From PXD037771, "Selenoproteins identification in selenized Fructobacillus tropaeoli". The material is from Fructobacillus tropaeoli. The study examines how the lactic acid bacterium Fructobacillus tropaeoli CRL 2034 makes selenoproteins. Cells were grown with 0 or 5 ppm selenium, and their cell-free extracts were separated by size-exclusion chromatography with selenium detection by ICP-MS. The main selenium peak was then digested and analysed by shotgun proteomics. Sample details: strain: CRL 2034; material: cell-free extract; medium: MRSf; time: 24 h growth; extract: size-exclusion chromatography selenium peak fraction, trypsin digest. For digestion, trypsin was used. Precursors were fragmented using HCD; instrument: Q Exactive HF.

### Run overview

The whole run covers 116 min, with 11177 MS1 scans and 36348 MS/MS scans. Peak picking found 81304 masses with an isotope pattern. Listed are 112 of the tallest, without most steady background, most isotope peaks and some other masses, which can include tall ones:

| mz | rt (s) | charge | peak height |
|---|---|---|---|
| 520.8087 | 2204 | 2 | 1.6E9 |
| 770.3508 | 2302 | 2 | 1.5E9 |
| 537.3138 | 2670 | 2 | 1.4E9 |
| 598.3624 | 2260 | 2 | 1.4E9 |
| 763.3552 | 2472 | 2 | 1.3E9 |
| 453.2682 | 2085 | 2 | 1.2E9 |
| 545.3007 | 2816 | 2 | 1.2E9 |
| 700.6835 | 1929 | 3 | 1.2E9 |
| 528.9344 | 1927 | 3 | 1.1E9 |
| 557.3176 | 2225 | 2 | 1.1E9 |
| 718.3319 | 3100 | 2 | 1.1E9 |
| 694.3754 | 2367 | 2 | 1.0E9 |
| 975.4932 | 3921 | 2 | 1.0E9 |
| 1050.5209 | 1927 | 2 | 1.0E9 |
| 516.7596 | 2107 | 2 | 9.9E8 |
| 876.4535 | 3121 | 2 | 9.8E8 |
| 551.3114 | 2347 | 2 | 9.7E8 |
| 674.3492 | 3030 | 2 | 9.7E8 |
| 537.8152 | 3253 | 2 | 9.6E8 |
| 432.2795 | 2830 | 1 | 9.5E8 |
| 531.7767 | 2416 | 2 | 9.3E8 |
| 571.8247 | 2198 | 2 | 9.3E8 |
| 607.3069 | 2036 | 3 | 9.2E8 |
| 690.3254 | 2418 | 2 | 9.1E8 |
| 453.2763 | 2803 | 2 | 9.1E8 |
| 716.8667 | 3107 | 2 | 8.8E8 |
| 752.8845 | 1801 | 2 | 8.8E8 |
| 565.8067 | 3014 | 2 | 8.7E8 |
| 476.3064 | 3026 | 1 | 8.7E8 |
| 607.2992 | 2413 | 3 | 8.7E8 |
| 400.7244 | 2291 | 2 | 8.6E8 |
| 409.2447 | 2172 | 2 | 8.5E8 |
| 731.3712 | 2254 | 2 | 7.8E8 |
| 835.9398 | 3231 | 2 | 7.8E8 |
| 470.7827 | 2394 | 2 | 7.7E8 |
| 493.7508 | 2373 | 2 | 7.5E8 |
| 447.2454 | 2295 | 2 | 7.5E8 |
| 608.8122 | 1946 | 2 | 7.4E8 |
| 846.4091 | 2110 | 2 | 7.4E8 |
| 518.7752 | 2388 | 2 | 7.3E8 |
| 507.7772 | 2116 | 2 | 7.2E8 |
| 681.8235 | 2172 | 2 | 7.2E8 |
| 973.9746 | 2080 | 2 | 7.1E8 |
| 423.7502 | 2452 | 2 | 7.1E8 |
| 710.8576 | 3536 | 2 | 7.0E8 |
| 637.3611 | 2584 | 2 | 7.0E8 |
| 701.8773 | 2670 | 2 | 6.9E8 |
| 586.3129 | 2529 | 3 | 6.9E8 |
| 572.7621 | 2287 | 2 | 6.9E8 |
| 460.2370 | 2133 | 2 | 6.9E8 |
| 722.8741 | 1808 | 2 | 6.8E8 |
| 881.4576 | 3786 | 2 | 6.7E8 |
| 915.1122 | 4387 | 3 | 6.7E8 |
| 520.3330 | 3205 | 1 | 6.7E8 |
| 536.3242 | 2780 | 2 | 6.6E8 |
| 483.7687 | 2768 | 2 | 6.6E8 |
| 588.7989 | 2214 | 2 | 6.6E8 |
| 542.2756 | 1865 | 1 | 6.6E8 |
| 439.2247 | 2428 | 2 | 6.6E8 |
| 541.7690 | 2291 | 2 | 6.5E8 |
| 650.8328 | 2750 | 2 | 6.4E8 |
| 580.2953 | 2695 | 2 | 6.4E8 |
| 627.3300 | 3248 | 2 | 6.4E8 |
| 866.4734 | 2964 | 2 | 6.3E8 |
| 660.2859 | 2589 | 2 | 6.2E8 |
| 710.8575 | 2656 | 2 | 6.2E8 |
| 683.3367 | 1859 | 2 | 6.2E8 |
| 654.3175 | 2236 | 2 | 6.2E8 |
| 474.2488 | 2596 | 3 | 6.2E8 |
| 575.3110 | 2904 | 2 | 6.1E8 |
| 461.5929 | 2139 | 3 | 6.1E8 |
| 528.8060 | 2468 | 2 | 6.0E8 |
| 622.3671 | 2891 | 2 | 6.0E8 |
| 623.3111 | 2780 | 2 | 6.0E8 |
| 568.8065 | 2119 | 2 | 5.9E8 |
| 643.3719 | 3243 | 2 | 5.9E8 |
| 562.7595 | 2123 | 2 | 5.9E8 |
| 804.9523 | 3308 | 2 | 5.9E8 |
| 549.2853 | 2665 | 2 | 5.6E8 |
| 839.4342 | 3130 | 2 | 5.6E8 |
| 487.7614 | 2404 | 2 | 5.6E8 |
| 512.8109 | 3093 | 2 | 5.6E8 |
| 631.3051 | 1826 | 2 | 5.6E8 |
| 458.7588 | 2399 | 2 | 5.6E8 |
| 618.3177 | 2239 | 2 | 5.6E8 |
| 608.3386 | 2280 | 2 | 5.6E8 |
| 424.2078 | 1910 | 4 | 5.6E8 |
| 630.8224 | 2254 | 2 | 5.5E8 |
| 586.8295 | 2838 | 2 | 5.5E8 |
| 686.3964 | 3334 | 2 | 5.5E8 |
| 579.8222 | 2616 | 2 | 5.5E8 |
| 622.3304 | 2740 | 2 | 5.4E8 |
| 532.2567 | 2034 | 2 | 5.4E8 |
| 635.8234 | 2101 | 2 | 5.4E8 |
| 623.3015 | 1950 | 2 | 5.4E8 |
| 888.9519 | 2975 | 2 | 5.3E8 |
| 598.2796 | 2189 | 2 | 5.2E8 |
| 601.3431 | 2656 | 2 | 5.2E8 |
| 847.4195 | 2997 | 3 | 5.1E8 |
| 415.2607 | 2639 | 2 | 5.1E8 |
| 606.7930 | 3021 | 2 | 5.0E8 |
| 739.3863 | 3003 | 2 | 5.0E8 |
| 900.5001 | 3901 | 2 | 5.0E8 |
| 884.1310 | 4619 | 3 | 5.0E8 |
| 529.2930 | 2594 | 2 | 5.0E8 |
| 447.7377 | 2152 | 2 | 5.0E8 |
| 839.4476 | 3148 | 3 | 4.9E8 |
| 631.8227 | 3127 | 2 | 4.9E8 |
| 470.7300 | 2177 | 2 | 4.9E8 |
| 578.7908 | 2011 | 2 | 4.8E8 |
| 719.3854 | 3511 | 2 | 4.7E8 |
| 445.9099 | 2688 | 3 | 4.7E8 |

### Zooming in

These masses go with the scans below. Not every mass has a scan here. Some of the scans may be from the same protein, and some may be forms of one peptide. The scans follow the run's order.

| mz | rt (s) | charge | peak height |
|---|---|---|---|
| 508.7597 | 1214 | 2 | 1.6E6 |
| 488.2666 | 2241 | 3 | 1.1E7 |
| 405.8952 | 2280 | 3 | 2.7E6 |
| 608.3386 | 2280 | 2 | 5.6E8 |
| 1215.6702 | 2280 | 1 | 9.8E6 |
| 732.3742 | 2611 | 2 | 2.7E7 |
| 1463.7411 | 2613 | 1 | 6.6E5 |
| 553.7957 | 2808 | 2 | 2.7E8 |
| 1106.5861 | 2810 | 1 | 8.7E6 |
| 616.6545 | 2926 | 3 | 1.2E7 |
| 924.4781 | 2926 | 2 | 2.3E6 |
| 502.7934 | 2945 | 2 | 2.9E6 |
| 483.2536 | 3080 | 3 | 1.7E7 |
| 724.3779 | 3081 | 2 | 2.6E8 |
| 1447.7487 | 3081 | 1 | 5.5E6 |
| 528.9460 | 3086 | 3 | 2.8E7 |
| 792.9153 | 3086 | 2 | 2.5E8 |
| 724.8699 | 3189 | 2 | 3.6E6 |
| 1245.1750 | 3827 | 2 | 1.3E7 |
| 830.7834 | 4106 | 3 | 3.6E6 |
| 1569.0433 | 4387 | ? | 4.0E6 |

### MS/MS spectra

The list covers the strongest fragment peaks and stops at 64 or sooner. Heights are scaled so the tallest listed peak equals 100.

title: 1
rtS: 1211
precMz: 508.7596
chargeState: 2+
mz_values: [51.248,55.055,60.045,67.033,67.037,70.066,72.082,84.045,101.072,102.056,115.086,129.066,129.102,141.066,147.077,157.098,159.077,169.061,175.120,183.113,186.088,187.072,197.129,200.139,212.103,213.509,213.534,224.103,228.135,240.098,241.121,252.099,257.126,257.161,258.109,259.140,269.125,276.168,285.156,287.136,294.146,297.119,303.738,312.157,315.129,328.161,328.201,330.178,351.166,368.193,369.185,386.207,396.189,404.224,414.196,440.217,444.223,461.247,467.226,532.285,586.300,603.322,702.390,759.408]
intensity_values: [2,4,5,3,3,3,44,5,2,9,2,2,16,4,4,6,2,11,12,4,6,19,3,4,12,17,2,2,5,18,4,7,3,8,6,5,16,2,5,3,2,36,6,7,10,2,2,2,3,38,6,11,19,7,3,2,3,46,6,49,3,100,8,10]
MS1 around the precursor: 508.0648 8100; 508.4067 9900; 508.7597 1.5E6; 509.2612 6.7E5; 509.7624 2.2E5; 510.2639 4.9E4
Interpreted peaks:
* 72.08 = immonium V
* 84.05 = immonium E-H2O
* 101.07 = int. GA-CO
* 102.06 = a1
* 129.07 = int. GA
* 129.10 = int. GV-CO
* 157.10 = int. GV
* 159.08 = a2
* 169.06 = b2-H2O
* 175.12 = y1
* 186.09 = int. GAG
* 187.07 = b2
* 228.14 = int. AGV
* 240.10 = b3-H2O
* 257.13 = int. AAGG
* 258.11 = b3
* 259.14 = y2-NH3
* 276.17 = y2
* 285.16 = int. GAGV
* 287.14 = a4
* 297.12 = b4-H2O
* 315.13 = b4
* 330.18 = y3-NH3
* 386.21 = a5
* 396.19 = b5-H2O
* 404.22 = y4
* 414.20 = b5
* 444.22 = y5-NH3
* 461.25 = y5
* 467.23 = b6-H2O
* 532.29 = y6
* 586.30 = y7-NH3
* 603.32 = y7
* 702.39 = y8
* 759.41 = y9
Peptide matches:
1. EGAGVAAGGATR (very strong)

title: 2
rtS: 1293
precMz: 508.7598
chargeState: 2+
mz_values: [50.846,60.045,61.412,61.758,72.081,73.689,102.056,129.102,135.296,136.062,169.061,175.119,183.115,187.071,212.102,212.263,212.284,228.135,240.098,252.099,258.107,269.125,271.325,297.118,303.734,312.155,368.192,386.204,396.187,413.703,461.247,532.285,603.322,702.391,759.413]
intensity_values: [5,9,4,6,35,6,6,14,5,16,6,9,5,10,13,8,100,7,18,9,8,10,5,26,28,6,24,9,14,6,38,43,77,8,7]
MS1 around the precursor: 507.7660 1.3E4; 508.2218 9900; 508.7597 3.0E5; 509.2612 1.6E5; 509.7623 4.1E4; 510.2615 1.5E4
The same precursor as scan 1. Recurring here: scan 1's b2, b3, y1, y5, y6, y7, y8 and y9.
Interpreted peaks:
* 72.08 = immonium V
* 102.06 = a1
* 169.06 = b2-H2O
* 175.12 = y1
* 187.07 = b2
* 228.14 = int. AGV
* 240.10 = b3-H2O
* 258.11 = b3
* 297.12 = b4-H2O
* 396.19 = b5-H2O
* 461.25 = y5
* 532.29 = y6
* 603.32 = y7
* 702.39 = y8
* 759.41 = y9
Peptide matches:
1. EGAGVAAGGATR (very strong)

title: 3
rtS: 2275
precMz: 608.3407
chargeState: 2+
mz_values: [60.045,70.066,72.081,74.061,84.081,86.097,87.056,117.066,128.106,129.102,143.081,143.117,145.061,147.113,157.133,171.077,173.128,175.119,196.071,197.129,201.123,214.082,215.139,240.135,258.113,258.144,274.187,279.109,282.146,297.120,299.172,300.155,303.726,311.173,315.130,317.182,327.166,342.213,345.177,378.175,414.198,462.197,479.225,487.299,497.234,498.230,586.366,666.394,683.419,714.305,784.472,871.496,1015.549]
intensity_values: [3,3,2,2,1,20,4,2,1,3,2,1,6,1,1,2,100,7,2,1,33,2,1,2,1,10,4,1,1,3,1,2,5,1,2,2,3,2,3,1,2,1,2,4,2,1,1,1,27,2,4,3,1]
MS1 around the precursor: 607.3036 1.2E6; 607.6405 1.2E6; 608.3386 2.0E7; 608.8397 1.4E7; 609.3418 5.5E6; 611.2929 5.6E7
Interpreted peaks:
* 60.05 = a1
* 70.07 = immonium P
* 72.08 = immonium V
* 74.06 = immonium T
* 86.10 = immonium L/I
* 87.06 = immonium N
* 117.07 = int. GS-CO
* 145.06 = int. GS
* 173.13 = a2
* 175.12 = y1
* 197.13 = int. PV
* 201.12 = b2
* 240.14 = b3-H2O
* 258.14 = b3
* 274.19 = y2
* 311.17 = int. PVN
* 317.18 = a4
* 327.17 = b4-H2O
* 342.21 = y6++
* 345.18 = b4
* 414.20 = b5-H2O
* 487.30 = y4
* 586.37 = y5
* 666.39 = y6-NH3
* 683.42 = y6
* 784.47 = y7
* 871.50 = y8
* 1015.55 = y10
Peptide matches:
1. SLGSSTPVNVVR (very strong)

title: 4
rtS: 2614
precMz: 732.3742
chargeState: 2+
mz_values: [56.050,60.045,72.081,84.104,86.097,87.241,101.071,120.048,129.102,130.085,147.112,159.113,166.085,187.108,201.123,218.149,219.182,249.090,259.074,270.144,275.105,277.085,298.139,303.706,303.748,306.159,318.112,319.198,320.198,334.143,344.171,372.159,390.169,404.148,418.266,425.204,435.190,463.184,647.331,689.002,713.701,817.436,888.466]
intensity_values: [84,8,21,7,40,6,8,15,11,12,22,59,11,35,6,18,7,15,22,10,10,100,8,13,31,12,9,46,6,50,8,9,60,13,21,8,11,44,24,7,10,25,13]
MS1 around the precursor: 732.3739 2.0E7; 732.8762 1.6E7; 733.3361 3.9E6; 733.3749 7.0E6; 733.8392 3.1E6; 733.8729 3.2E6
Interpreted peaks:
* 60.05 = a1
* 72.08 = immonium V
* 86.10 = immonium L/I
* 129.10 = y1-H2O
* 130.09 = y1-NH3
* 147.11 = y1
* 159.11 = a2
* 187.11 = b2
* 201.12 = y2-NH3
* 218.15 = y2
* 249.09 = int. M[Oxidation]E-CO
* 259.07 = int. M[Oxidation]E-H2O
* 270.14 = b3-CH4SO
* 277.09 = int. M[Oxidation]E
* 319.20 = y3
* 334.14 = b3
* 372.16 = int. M[Oxidation]EL-H2O
* 390.17 = int. M[Oxidation]EL
* 418.27 = y4
* 435.19 = a4
* 463.18 = b4
* 647.33 = y6
* 817.44 = y8
* 888.47 = y9
Peptide matches:
1. SVM[Oxidation]ELAGINDVTAK (very strong)

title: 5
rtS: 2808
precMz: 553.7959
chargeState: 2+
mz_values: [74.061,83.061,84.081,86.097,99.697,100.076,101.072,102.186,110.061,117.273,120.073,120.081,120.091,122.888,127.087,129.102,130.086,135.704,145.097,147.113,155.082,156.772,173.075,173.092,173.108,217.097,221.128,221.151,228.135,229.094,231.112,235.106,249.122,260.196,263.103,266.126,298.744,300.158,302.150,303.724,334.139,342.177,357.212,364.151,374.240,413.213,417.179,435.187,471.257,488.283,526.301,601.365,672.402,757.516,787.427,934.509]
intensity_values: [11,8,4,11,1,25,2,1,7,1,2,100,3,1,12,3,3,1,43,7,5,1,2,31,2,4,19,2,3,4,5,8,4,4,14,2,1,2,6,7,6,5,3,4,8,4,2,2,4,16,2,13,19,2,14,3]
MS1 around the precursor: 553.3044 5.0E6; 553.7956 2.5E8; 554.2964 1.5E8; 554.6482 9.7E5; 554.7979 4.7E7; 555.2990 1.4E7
Interpreted peaks:
* 74.06 = immonium T
* 84.08 = immonium K-NH3
* 86.10 = immonium L/I
* 120.08 = immonium F
* 129.10 = y1-H2O
* 130.09 = y1-NH3
* 145.10 = a2
* 147.11 = y1
* 155.08 = b2-H2O
* 173.09 = b2
* 221.13 = int. TF-CO
* 228.14 = int. LN
* 229.09 = int. NN
* 231.11 = int. TF-H2O
* 235.11 = int. FD-CO
* 249.12 = int. TF
* 260.20 = y2
* 263.10 = int. FD
* 302.15 = b3-H2O
* 334.14 = int. FDA
* 342.18 = int. LNN
* 357.21 = y3-NH3
* 364.15 = int. TFD
* 374.24 = y3
* 413.21 = int. ALNN
* 417.18 = b4-H2O
* 435.19 = b4
* 471.26 = y4-NH3
* 488.28 = y4
* 601.37 = y5
* 672.40 = y6
* 787.43 = y7
* 934.51 = y8
Peptide matches:
1. ATFDALNNLK (very strong)

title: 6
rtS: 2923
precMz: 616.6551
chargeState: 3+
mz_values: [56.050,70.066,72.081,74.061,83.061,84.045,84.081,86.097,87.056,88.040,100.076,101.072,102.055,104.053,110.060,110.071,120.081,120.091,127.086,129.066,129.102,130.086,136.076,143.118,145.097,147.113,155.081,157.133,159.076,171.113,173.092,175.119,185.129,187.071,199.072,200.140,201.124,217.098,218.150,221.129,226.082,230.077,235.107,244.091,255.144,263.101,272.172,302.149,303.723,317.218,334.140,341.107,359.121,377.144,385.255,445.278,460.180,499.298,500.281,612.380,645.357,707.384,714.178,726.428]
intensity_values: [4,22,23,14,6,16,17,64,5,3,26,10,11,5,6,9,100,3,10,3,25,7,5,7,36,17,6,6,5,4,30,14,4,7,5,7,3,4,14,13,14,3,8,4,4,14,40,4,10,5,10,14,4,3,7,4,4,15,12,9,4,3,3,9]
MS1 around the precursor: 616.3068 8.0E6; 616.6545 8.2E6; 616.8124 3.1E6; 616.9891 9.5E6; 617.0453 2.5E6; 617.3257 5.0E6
Interpreted peaks:
* 72.08 = immonium V
* 74.06 = y1++
* 84.05 = immonium E-H2O
* 84.08 = immonium K-NH3
* 86.10 = immonium L/I
* 87.06 = immonium N
* 88.04 = immonium D
* 101.07 = immonium Q
* 102.06 = immonium E
* 120.08 = immonium F
* 129.10 = y1-H2O
* 130.09 = y1-NH3
* 143.12 = int. VA-CO
* 145.10 = a2
* 147.11 = y1
* 155.08 = b2-H2O
* 157.13 = int. AL-CO
* 159.08 = int. DA-CO
* 171.11 = int. VA
* 173.09 = b2
* 185.13 = int. AL
* 187.07 = int. DA
* 200.14 = y2-H2O
* 201.12 = y2-NH3
* 218.15 = y2
* 235.11 = int. FD-CO
* 263.10 = int. FD
* 302.15 = b3-H2O
* 317.22 = y3
* 334.14 = int. FDA
* 445.28 = y4
* 645.36 = y6
* 707.38 = y13++
Peptide matches:
1. ATFDALNNLKDAEQVAK (strong)

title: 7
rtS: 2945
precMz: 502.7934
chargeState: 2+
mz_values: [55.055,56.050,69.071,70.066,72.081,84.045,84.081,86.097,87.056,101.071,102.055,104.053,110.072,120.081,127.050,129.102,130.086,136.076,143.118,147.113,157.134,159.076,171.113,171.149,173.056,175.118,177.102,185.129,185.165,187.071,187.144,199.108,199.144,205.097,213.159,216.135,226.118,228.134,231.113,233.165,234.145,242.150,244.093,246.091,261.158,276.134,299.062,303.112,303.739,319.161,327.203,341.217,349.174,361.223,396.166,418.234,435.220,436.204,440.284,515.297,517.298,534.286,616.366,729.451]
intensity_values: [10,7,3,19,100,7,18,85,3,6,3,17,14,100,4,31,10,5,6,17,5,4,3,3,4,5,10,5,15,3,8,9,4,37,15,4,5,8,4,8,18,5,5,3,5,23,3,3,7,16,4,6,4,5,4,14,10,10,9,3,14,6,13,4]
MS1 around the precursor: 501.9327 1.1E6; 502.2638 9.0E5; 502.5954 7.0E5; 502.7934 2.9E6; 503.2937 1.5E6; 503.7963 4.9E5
Interpreted peaks:
* 72.08 = immonium V
* 84.08 = immonium K-NH3
* 86.10 = immonium L/I
* 120.08 = immonium F
* 129.10 = y1-H2O
* 130.09 = y1-NH3
* 147.11 = y1
* 157.13 = int. AL-CO
* 171.15 = int. VV-CO
* 173.06 = int. GD
* 177.10 = a2
* 185.13 = int. AL
* 185.17 = int. LV-CO
* 199.14 = int. VV
* 205.10 = b2
* 213.16 = int. LV
* 242.15 = int. GAL
* 276.13 = b3
* 319.16 = y3
* 341.22 = int. GALV
* 418.23 = y4
* 517.30 = y5
* 616.37 = y6
* 729.45 = y7
Peptide matches:
1. FGALVVVGDK (very strong)

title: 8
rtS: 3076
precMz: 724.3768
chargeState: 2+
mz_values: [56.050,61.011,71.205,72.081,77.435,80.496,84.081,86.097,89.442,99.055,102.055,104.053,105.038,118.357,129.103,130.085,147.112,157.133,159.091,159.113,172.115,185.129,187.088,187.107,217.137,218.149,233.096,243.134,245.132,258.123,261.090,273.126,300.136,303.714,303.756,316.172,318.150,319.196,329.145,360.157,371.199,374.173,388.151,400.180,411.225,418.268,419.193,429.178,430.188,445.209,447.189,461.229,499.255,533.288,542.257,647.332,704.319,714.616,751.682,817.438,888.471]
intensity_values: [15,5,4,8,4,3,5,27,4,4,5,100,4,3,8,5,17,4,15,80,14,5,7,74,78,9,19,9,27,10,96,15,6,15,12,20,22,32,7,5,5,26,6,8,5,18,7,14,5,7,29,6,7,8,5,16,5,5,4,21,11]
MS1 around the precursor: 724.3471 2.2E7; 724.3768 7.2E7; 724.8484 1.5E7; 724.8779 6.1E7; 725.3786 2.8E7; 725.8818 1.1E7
Compared with scan 4, the neutral mass is about 15.99 Da lighter. Shared peaks include scan 4's b2, y1, y2, y3, y4, y6, y8 and y9. Moved by the same mass: scan 4's b3 to 318.15, b4 to 447.19.
Interpreted peaks:
* 72.08 = immonium V
* 84.08 = immonium K-NH3
* 86.10 = immonium L/I
* 102.06 = immonium E
* 104.05 = immonium M
* 129.10 = y1-H2O
* 130.09 = y1-NH3
* 147.11 = y1
* 157.13 = int. LA-CO
* 159.11 = a2
* 185.13 = int. LA
* 187.11 = b2
* 218.15 = y2
* 233.10 = int. ME-CO
* 243.13 = int. EL
* 261.09 = int. ME
* 300.14 = b3-H2O
* 318.15 = b3
* 319.20 = y3
* 329.15 = int. NDV
* 360.16 = int. VME
* 374.17 = int. MEL
* 400.18 = int. GIND
* 418.27 = y4
* 419.19 = a4
* 429.18 = b4-H2O
* 430.19 = int. NDVT
* 445.21 = int. MELA
* 447.19 = b4
* 533.29 = y5
* 542.26 = b5-H2O
* 647.33 = y6
* 817.44 = y8
* 888.47 = y9
Peptide matches:
1. SVMELAGINDVTAK (very strong)

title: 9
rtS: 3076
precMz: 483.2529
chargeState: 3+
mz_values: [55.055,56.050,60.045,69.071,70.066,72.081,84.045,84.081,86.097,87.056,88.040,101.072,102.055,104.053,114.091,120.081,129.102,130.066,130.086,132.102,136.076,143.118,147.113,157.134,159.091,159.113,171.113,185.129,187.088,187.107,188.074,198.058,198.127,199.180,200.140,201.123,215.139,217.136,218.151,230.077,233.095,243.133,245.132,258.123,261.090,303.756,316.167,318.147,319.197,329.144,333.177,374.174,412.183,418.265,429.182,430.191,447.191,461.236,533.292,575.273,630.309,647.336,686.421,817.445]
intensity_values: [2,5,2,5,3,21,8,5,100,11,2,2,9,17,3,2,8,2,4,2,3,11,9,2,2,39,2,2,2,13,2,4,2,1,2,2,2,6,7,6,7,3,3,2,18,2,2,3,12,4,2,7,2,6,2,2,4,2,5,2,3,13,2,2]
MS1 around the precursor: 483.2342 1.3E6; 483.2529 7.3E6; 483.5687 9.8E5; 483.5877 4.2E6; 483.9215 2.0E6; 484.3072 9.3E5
The same neutral mass as scan 8, in a different charge state and at about the same time. Shared peaks include that scan's b4, y1, y2, y3, y4, y5, y6 and y8.
Interpreted peaks:
* 60.05 = a1
* 72.08 = immonium V
* 84.05 = immonium E-H2O
* 84.08 = immonium K-NH3
* 86.10 = immonium L/I
* 87.06 = immonium N
* 88.04 = immonium D
* 102.06 = immonium E
* 104.05 = immonium M
* 129.10 = y1-H2O
* 130.09 = y1-NH3
* 143.12 = int. GI-CO
* 147.11 = y1
* 157.13 = int. LA-CO
* 159.11 = a2
* 171.11 = int. GI
* 185.13 = int. LA
* 187.11 = b2
* 200.14 = y2-H2O
* 201.12 = y2-NH3
* 215.14 = int. EL-CO
* 218.15 = y2
* 230.08 = int. ND
* 233.10 = int. ME-CO
* 243.13 = int. EL
* 261.09 = int. ME
* 318.15 = b3
* 319.20 = y3
* 329.14 = int. NDV
* 374.17 = int. MEL
* 418.27 = y4
* 429.18 = b4-H2O
* 430.19 = int. NDVT
* 447.19 = b4
* 533.29 = y5
* 630.31 = y6-NH3
* 647.34 = y6
* 817.45 = y8
Peptide matches:
1. SVMELAGINDVTAK (very strong)

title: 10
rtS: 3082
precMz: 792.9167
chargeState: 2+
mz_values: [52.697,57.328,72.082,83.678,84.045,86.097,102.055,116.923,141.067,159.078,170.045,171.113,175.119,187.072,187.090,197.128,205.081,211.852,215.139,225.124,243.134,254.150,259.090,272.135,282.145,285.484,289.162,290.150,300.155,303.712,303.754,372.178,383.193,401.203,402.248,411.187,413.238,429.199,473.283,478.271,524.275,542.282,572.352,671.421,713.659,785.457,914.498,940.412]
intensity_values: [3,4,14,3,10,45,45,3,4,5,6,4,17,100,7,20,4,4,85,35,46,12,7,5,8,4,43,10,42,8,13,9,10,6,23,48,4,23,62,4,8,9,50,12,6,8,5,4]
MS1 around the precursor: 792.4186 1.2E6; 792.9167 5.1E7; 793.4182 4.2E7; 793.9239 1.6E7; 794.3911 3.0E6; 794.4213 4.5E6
Interpreted peaks:
* 72.08 = immonium V
* 84.05 = immonium E-H2O
* 86.10 = immonium L/I
* 102.06 = a1
* 159.08 = int. GE-CO
* 171.11 = int. LG
* 175.12 = y1
* 187.07 = int. GE
* 215.14 = a2
* 225.12 = b2-H2O
* 243.13 = b2
* 259.09 = int. EE
* 272.14 = y2-NH3
* 282.15 = b3-H2O
* 289.16 = y2
* 300.16 = b3
* 372.18 = int. ELE
* 401.20 = a4
* 402.25 = y3
* 411.19 = b4-H2O
* 413.24 = int. LGEL
* 429.20 = b4
* 473.28 = y4
* 524.28 = b5-H2O
* 542.28 = b5
* 572.35 = y5
* 671.42 = y6
* 785.46 = y7
* 914.50 = y8
Peptide matches:
1. ELGELEENVVAINR (very strong)

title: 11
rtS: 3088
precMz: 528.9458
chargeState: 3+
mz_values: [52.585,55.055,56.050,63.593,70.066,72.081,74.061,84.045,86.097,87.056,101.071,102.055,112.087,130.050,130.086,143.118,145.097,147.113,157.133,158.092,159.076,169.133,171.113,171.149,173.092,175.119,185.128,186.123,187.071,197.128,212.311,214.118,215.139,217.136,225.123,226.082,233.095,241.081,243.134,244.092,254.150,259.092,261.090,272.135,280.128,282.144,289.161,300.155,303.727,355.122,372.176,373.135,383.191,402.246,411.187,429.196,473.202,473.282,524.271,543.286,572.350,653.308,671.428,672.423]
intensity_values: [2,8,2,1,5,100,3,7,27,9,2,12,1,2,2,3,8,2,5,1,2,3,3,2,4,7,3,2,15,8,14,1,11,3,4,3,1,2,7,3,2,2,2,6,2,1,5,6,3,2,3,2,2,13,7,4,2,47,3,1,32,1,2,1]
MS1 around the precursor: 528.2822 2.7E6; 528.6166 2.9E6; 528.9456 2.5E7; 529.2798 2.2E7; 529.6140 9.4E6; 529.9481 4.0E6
Same neutral mass as scan 10, at another charge and at about the same time. The peaks in common include scan 10's b2, b3, b4, y1, y2, y3, y4 and y5.
Interpreted peaks:
* 72.08 = immonium V
* 84.05 = immonium E-H2O
* 86.10 = immonium L/I
* 87.06 = immonium N
* 102.06 = a1
* 112.09 = immonium R-NH3
* 143.12 = int. LG-CO
* 157.13 = int. AI-CO
* 158.09 = y1-NH3
* 159.08 = int. GE-CO
* 171.11 = int. LG
* 175.12 = y1
* 185.13 = int. AI
* 186.12 = int. NV-CO
* 187.07 = int. GE
* 214.12 = int. NV
* 215.14 = a2
* 225.12 = b2-H2O
* 226.08 = int. EN-H2O
* 241.08 = int. EE-H2O
* 243.13 = b2
* 244.09 = int. EN
* 259.09 = int. EE
* 272.14 = y2-NH3
* 282.14 = b3-H2O
* 289.16 = y2
* 300.16 = b3
* 355.12 = int. EEN-H2O
* 372.18 = int. ELE
* 373.14 = int. EEN
* 402.25 = y3
* 411.19 = b4-H2O
* 429.20 = b4
* 473.28 = y4
* 524.27 = b5-H2O
* 572.35 = y5
* 653.31 = b6-H2O
Peptide matches:
1. ELGELEENVVAINR (very strong)

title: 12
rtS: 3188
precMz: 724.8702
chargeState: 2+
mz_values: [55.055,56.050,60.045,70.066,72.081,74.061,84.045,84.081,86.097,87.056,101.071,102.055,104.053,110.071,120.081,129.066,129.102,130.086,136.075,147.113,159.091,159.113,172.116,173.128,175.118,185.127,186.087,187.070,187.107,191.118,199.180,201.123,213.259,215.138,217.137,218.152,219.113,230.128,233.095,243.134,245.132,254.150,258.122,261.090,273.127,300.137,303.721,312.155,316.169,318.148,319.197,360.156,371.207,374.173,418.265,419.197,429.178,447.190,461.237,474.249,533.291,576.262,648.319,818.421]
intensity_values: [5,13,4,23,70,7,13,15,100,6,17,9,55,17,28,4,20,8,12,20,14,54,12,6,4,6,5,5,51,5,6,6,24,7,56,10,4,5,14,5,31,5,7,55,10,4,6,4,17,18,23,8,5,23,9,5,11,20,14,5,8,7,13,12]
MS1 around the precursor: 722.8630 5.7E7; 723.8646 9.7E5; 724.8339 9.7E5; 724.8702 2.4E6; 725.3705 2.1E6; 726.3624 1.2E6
Compared with scan 8, this peptide measures about 0.99 Da heavier. The peaks in common include that scan's b2, b3, b4, y1, y2, y3, y4 and y5. Shifted by that mass: scan 8's y6 to 648.32, y8 to 818.42.
Interpreted peaks:
* 60.05 = a1
* 72.08 = immonium V
* 74.06 = immonium T
* 84.05 = immonium E-H2O
* 84.08 = immonium K-NH3
* 86.10 = immonium L/I
* 101.07 = int. AG-CO
* 102.06 = immonium E
* 104.05 = immonium M
* 129.07 = int. AG
* 129.10 = y1-H2O
* 130.09 = y1-NH3
* 147.11 = y1
* 159.11 = a2
* 185.13 = int. LA
* 187.11 = b2
* 201.12 = y2-NH3
* 215.14 = int. EL-CO
* 218.15 = y2
* 233.10 = int. ME-CO
* 243.13 = int. EL
* 261.09 = int. ME
* 300.14 = b3-H2O
* 318.15 = b3
* 319.20 = y3
* 360.16 = int. VME
* 374.17 = int. MEL
* 418.27 = y4
* 419.20 = a4
* 429.18 = b4-H2O
* 447.19 = b4
* 533.29 = y5
* 648.32 = y6
* 818.42 = y8
Peptide matches:
1. SVMELAGIN[Deamidated]DVTAK (very strong)

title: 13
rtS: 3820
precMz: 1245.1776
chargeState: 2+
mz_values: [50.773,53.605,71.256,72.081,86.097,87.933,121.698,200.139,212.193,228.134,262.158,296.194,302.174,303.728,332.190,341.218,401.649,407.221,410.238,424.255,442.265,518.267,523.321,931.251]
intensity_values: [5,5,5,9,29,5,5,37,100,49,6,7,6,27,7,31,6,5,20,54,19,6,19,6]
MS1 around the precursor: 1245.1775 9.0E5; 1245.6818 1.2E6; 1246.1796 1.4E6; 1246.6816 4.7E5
Interpreted peaks:
* 72.08 = immonium V
* 86.10 = immonium L/I
* 200.14 = a2
* 228.13 = b2
* 332.19 = y4
* 341.22 = b3
* 424.26 = b4-H2O
* 442.27 = b4
* 518.27 = y5
* 523.32 = b5-H2O
Peptide matches:
1. NLITVPTVGTTIPHEVLGEWAGGK (weak)

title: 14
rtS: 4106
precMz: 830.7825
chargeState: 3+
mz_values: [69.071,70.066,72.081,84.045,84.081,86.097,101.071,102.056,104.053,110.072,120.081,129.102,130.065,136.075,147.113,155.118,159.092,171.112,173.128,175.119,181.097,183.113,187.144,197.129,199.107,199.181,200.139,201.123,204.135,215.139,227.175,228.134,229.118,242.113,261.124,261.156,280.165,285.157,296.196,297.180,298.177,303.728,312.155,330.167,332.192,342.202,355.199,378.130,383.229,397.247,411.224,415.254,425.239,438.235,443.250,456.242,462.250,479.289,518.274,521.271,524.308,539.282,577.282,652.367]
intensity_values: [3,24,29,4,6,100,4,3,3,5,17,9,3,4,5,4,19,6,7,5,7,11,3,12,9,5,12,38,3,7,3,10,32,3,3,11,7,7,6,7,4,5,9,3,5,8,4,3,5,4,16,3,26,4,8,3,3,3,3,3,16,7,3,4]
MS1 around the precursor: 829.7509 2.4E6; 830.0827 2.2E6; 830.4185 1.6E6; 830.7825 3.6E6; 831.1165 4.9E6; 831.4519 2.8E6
Interpreted peaks:
* 70.07 = immonium P
* 72.08 = immonium V
* 84.05 = immonium E-H2O
* 84.08 = immonium K-NH3
* 86.10 = immonium L/I
* 102.06 = immonium E
* 110.07 = immonium H
* 129.10 = y1-H2O
* 147.11 = y1
* 159.09 = immonium W
* 171.11 = int. LG
* 181.10 = int. PT-H2O
* 187.14 = int. IT-CO
* 197.13 = int. VP
* 199.11 = int. PT
* 199.18 = int. LI-CO
* 201.12 = a2
* 204.14 = y2
* 215.14 = int. IT
* 227.18 = int. LI
* 229.12 = b2
* 261.16 = y3
* 280.17 = int. TVP-H2O
* 298.18 = int. TVP
* 332.19 = y4
* 342.20 = b3
* 355.20 = int. PTVG
* 397.25 = int. VPTV
* 415.25 = a4
* 425.24 = b4-H2O
* 443.25 = b4
* 456.24 = int. PTVGT
* 518.27 = y5
* 524.31 = b5-H2O
Peptide matches:
1. N[Deamidated]LITVPTVGTTIPHEVLGEWAGGK (moderate)

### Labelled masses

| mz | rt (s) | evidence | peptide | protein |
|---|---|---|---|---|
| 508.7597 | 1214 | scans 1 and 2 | EGAGVAAGGATR | rpsE |
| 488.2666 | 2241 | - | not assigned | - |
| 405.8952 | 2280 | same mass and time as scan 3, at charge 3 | SLGSSTPVNVVR | rpsE |
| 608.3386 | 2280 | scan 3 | SLGSSTPVNVVR | rpsE |
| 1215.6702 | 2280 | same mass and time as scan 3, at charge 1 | SLGSSTPVNVVR | rpsE |
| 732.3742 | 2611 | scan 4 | SVM[Oxidation]ELAGINDVTAK | rpsE |
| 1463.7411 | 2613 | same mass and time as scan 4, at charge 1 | SVM[Oxidation]ELAGINDVTAK | rpsE |
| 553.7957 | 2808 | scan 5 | ATFDALNNLK | rpsE |
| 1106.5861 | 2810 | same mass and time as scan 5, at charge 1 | ATFDALNNLK | rpsE |
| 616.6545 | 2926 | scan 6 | ATFDALNNLKDAEQVAK | rpsE |
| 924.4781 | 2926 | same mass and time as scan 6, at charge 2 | ATFDALNNLKDAEQVAK | rpsE |
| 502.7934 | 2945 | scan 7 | FGALVVVGDK | rpsE |
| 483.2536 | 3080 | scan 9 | SVMELAGINDVTAK | rpsE |
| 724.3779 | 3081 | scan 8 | SVMELAGINDVTAK | rpsE |
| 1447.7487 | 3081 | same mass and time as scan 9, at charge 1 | SVMELAGINDVTAK | rpsE |
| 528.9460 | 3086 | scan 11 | ELGELEENVVAINR | rpsE |
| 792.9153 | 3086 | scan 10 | ELGELEENVVAINR | rpsE |
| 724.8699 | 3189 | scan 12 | SVMELAGIN[Deamidated]DVTAK | rpsE |
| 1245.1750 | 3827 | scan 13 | NLITVPTVGTTIPHEVLGEWAGGK (uncertain) | rpsE, if the peptide is right |
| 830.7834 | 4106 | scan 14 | N[Deamidated]LITVPTVGTTIPHEVLGEWAGGK (uncertain) | rpsE, if the peptide is right |
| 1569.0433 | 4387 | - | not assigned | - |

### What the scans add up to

- Scans 1, 2, 3, 4, 5, 6, 7, 8, 9, 10, 11 and 12: 7 peptides of Small ribosomal subunit protein uS5 (rpsE, A0ABM9MYD2). These scans cover residues 9-22, 35-44 and 103-157 of its 168 residues. Scans 13 and 14 may belong here too.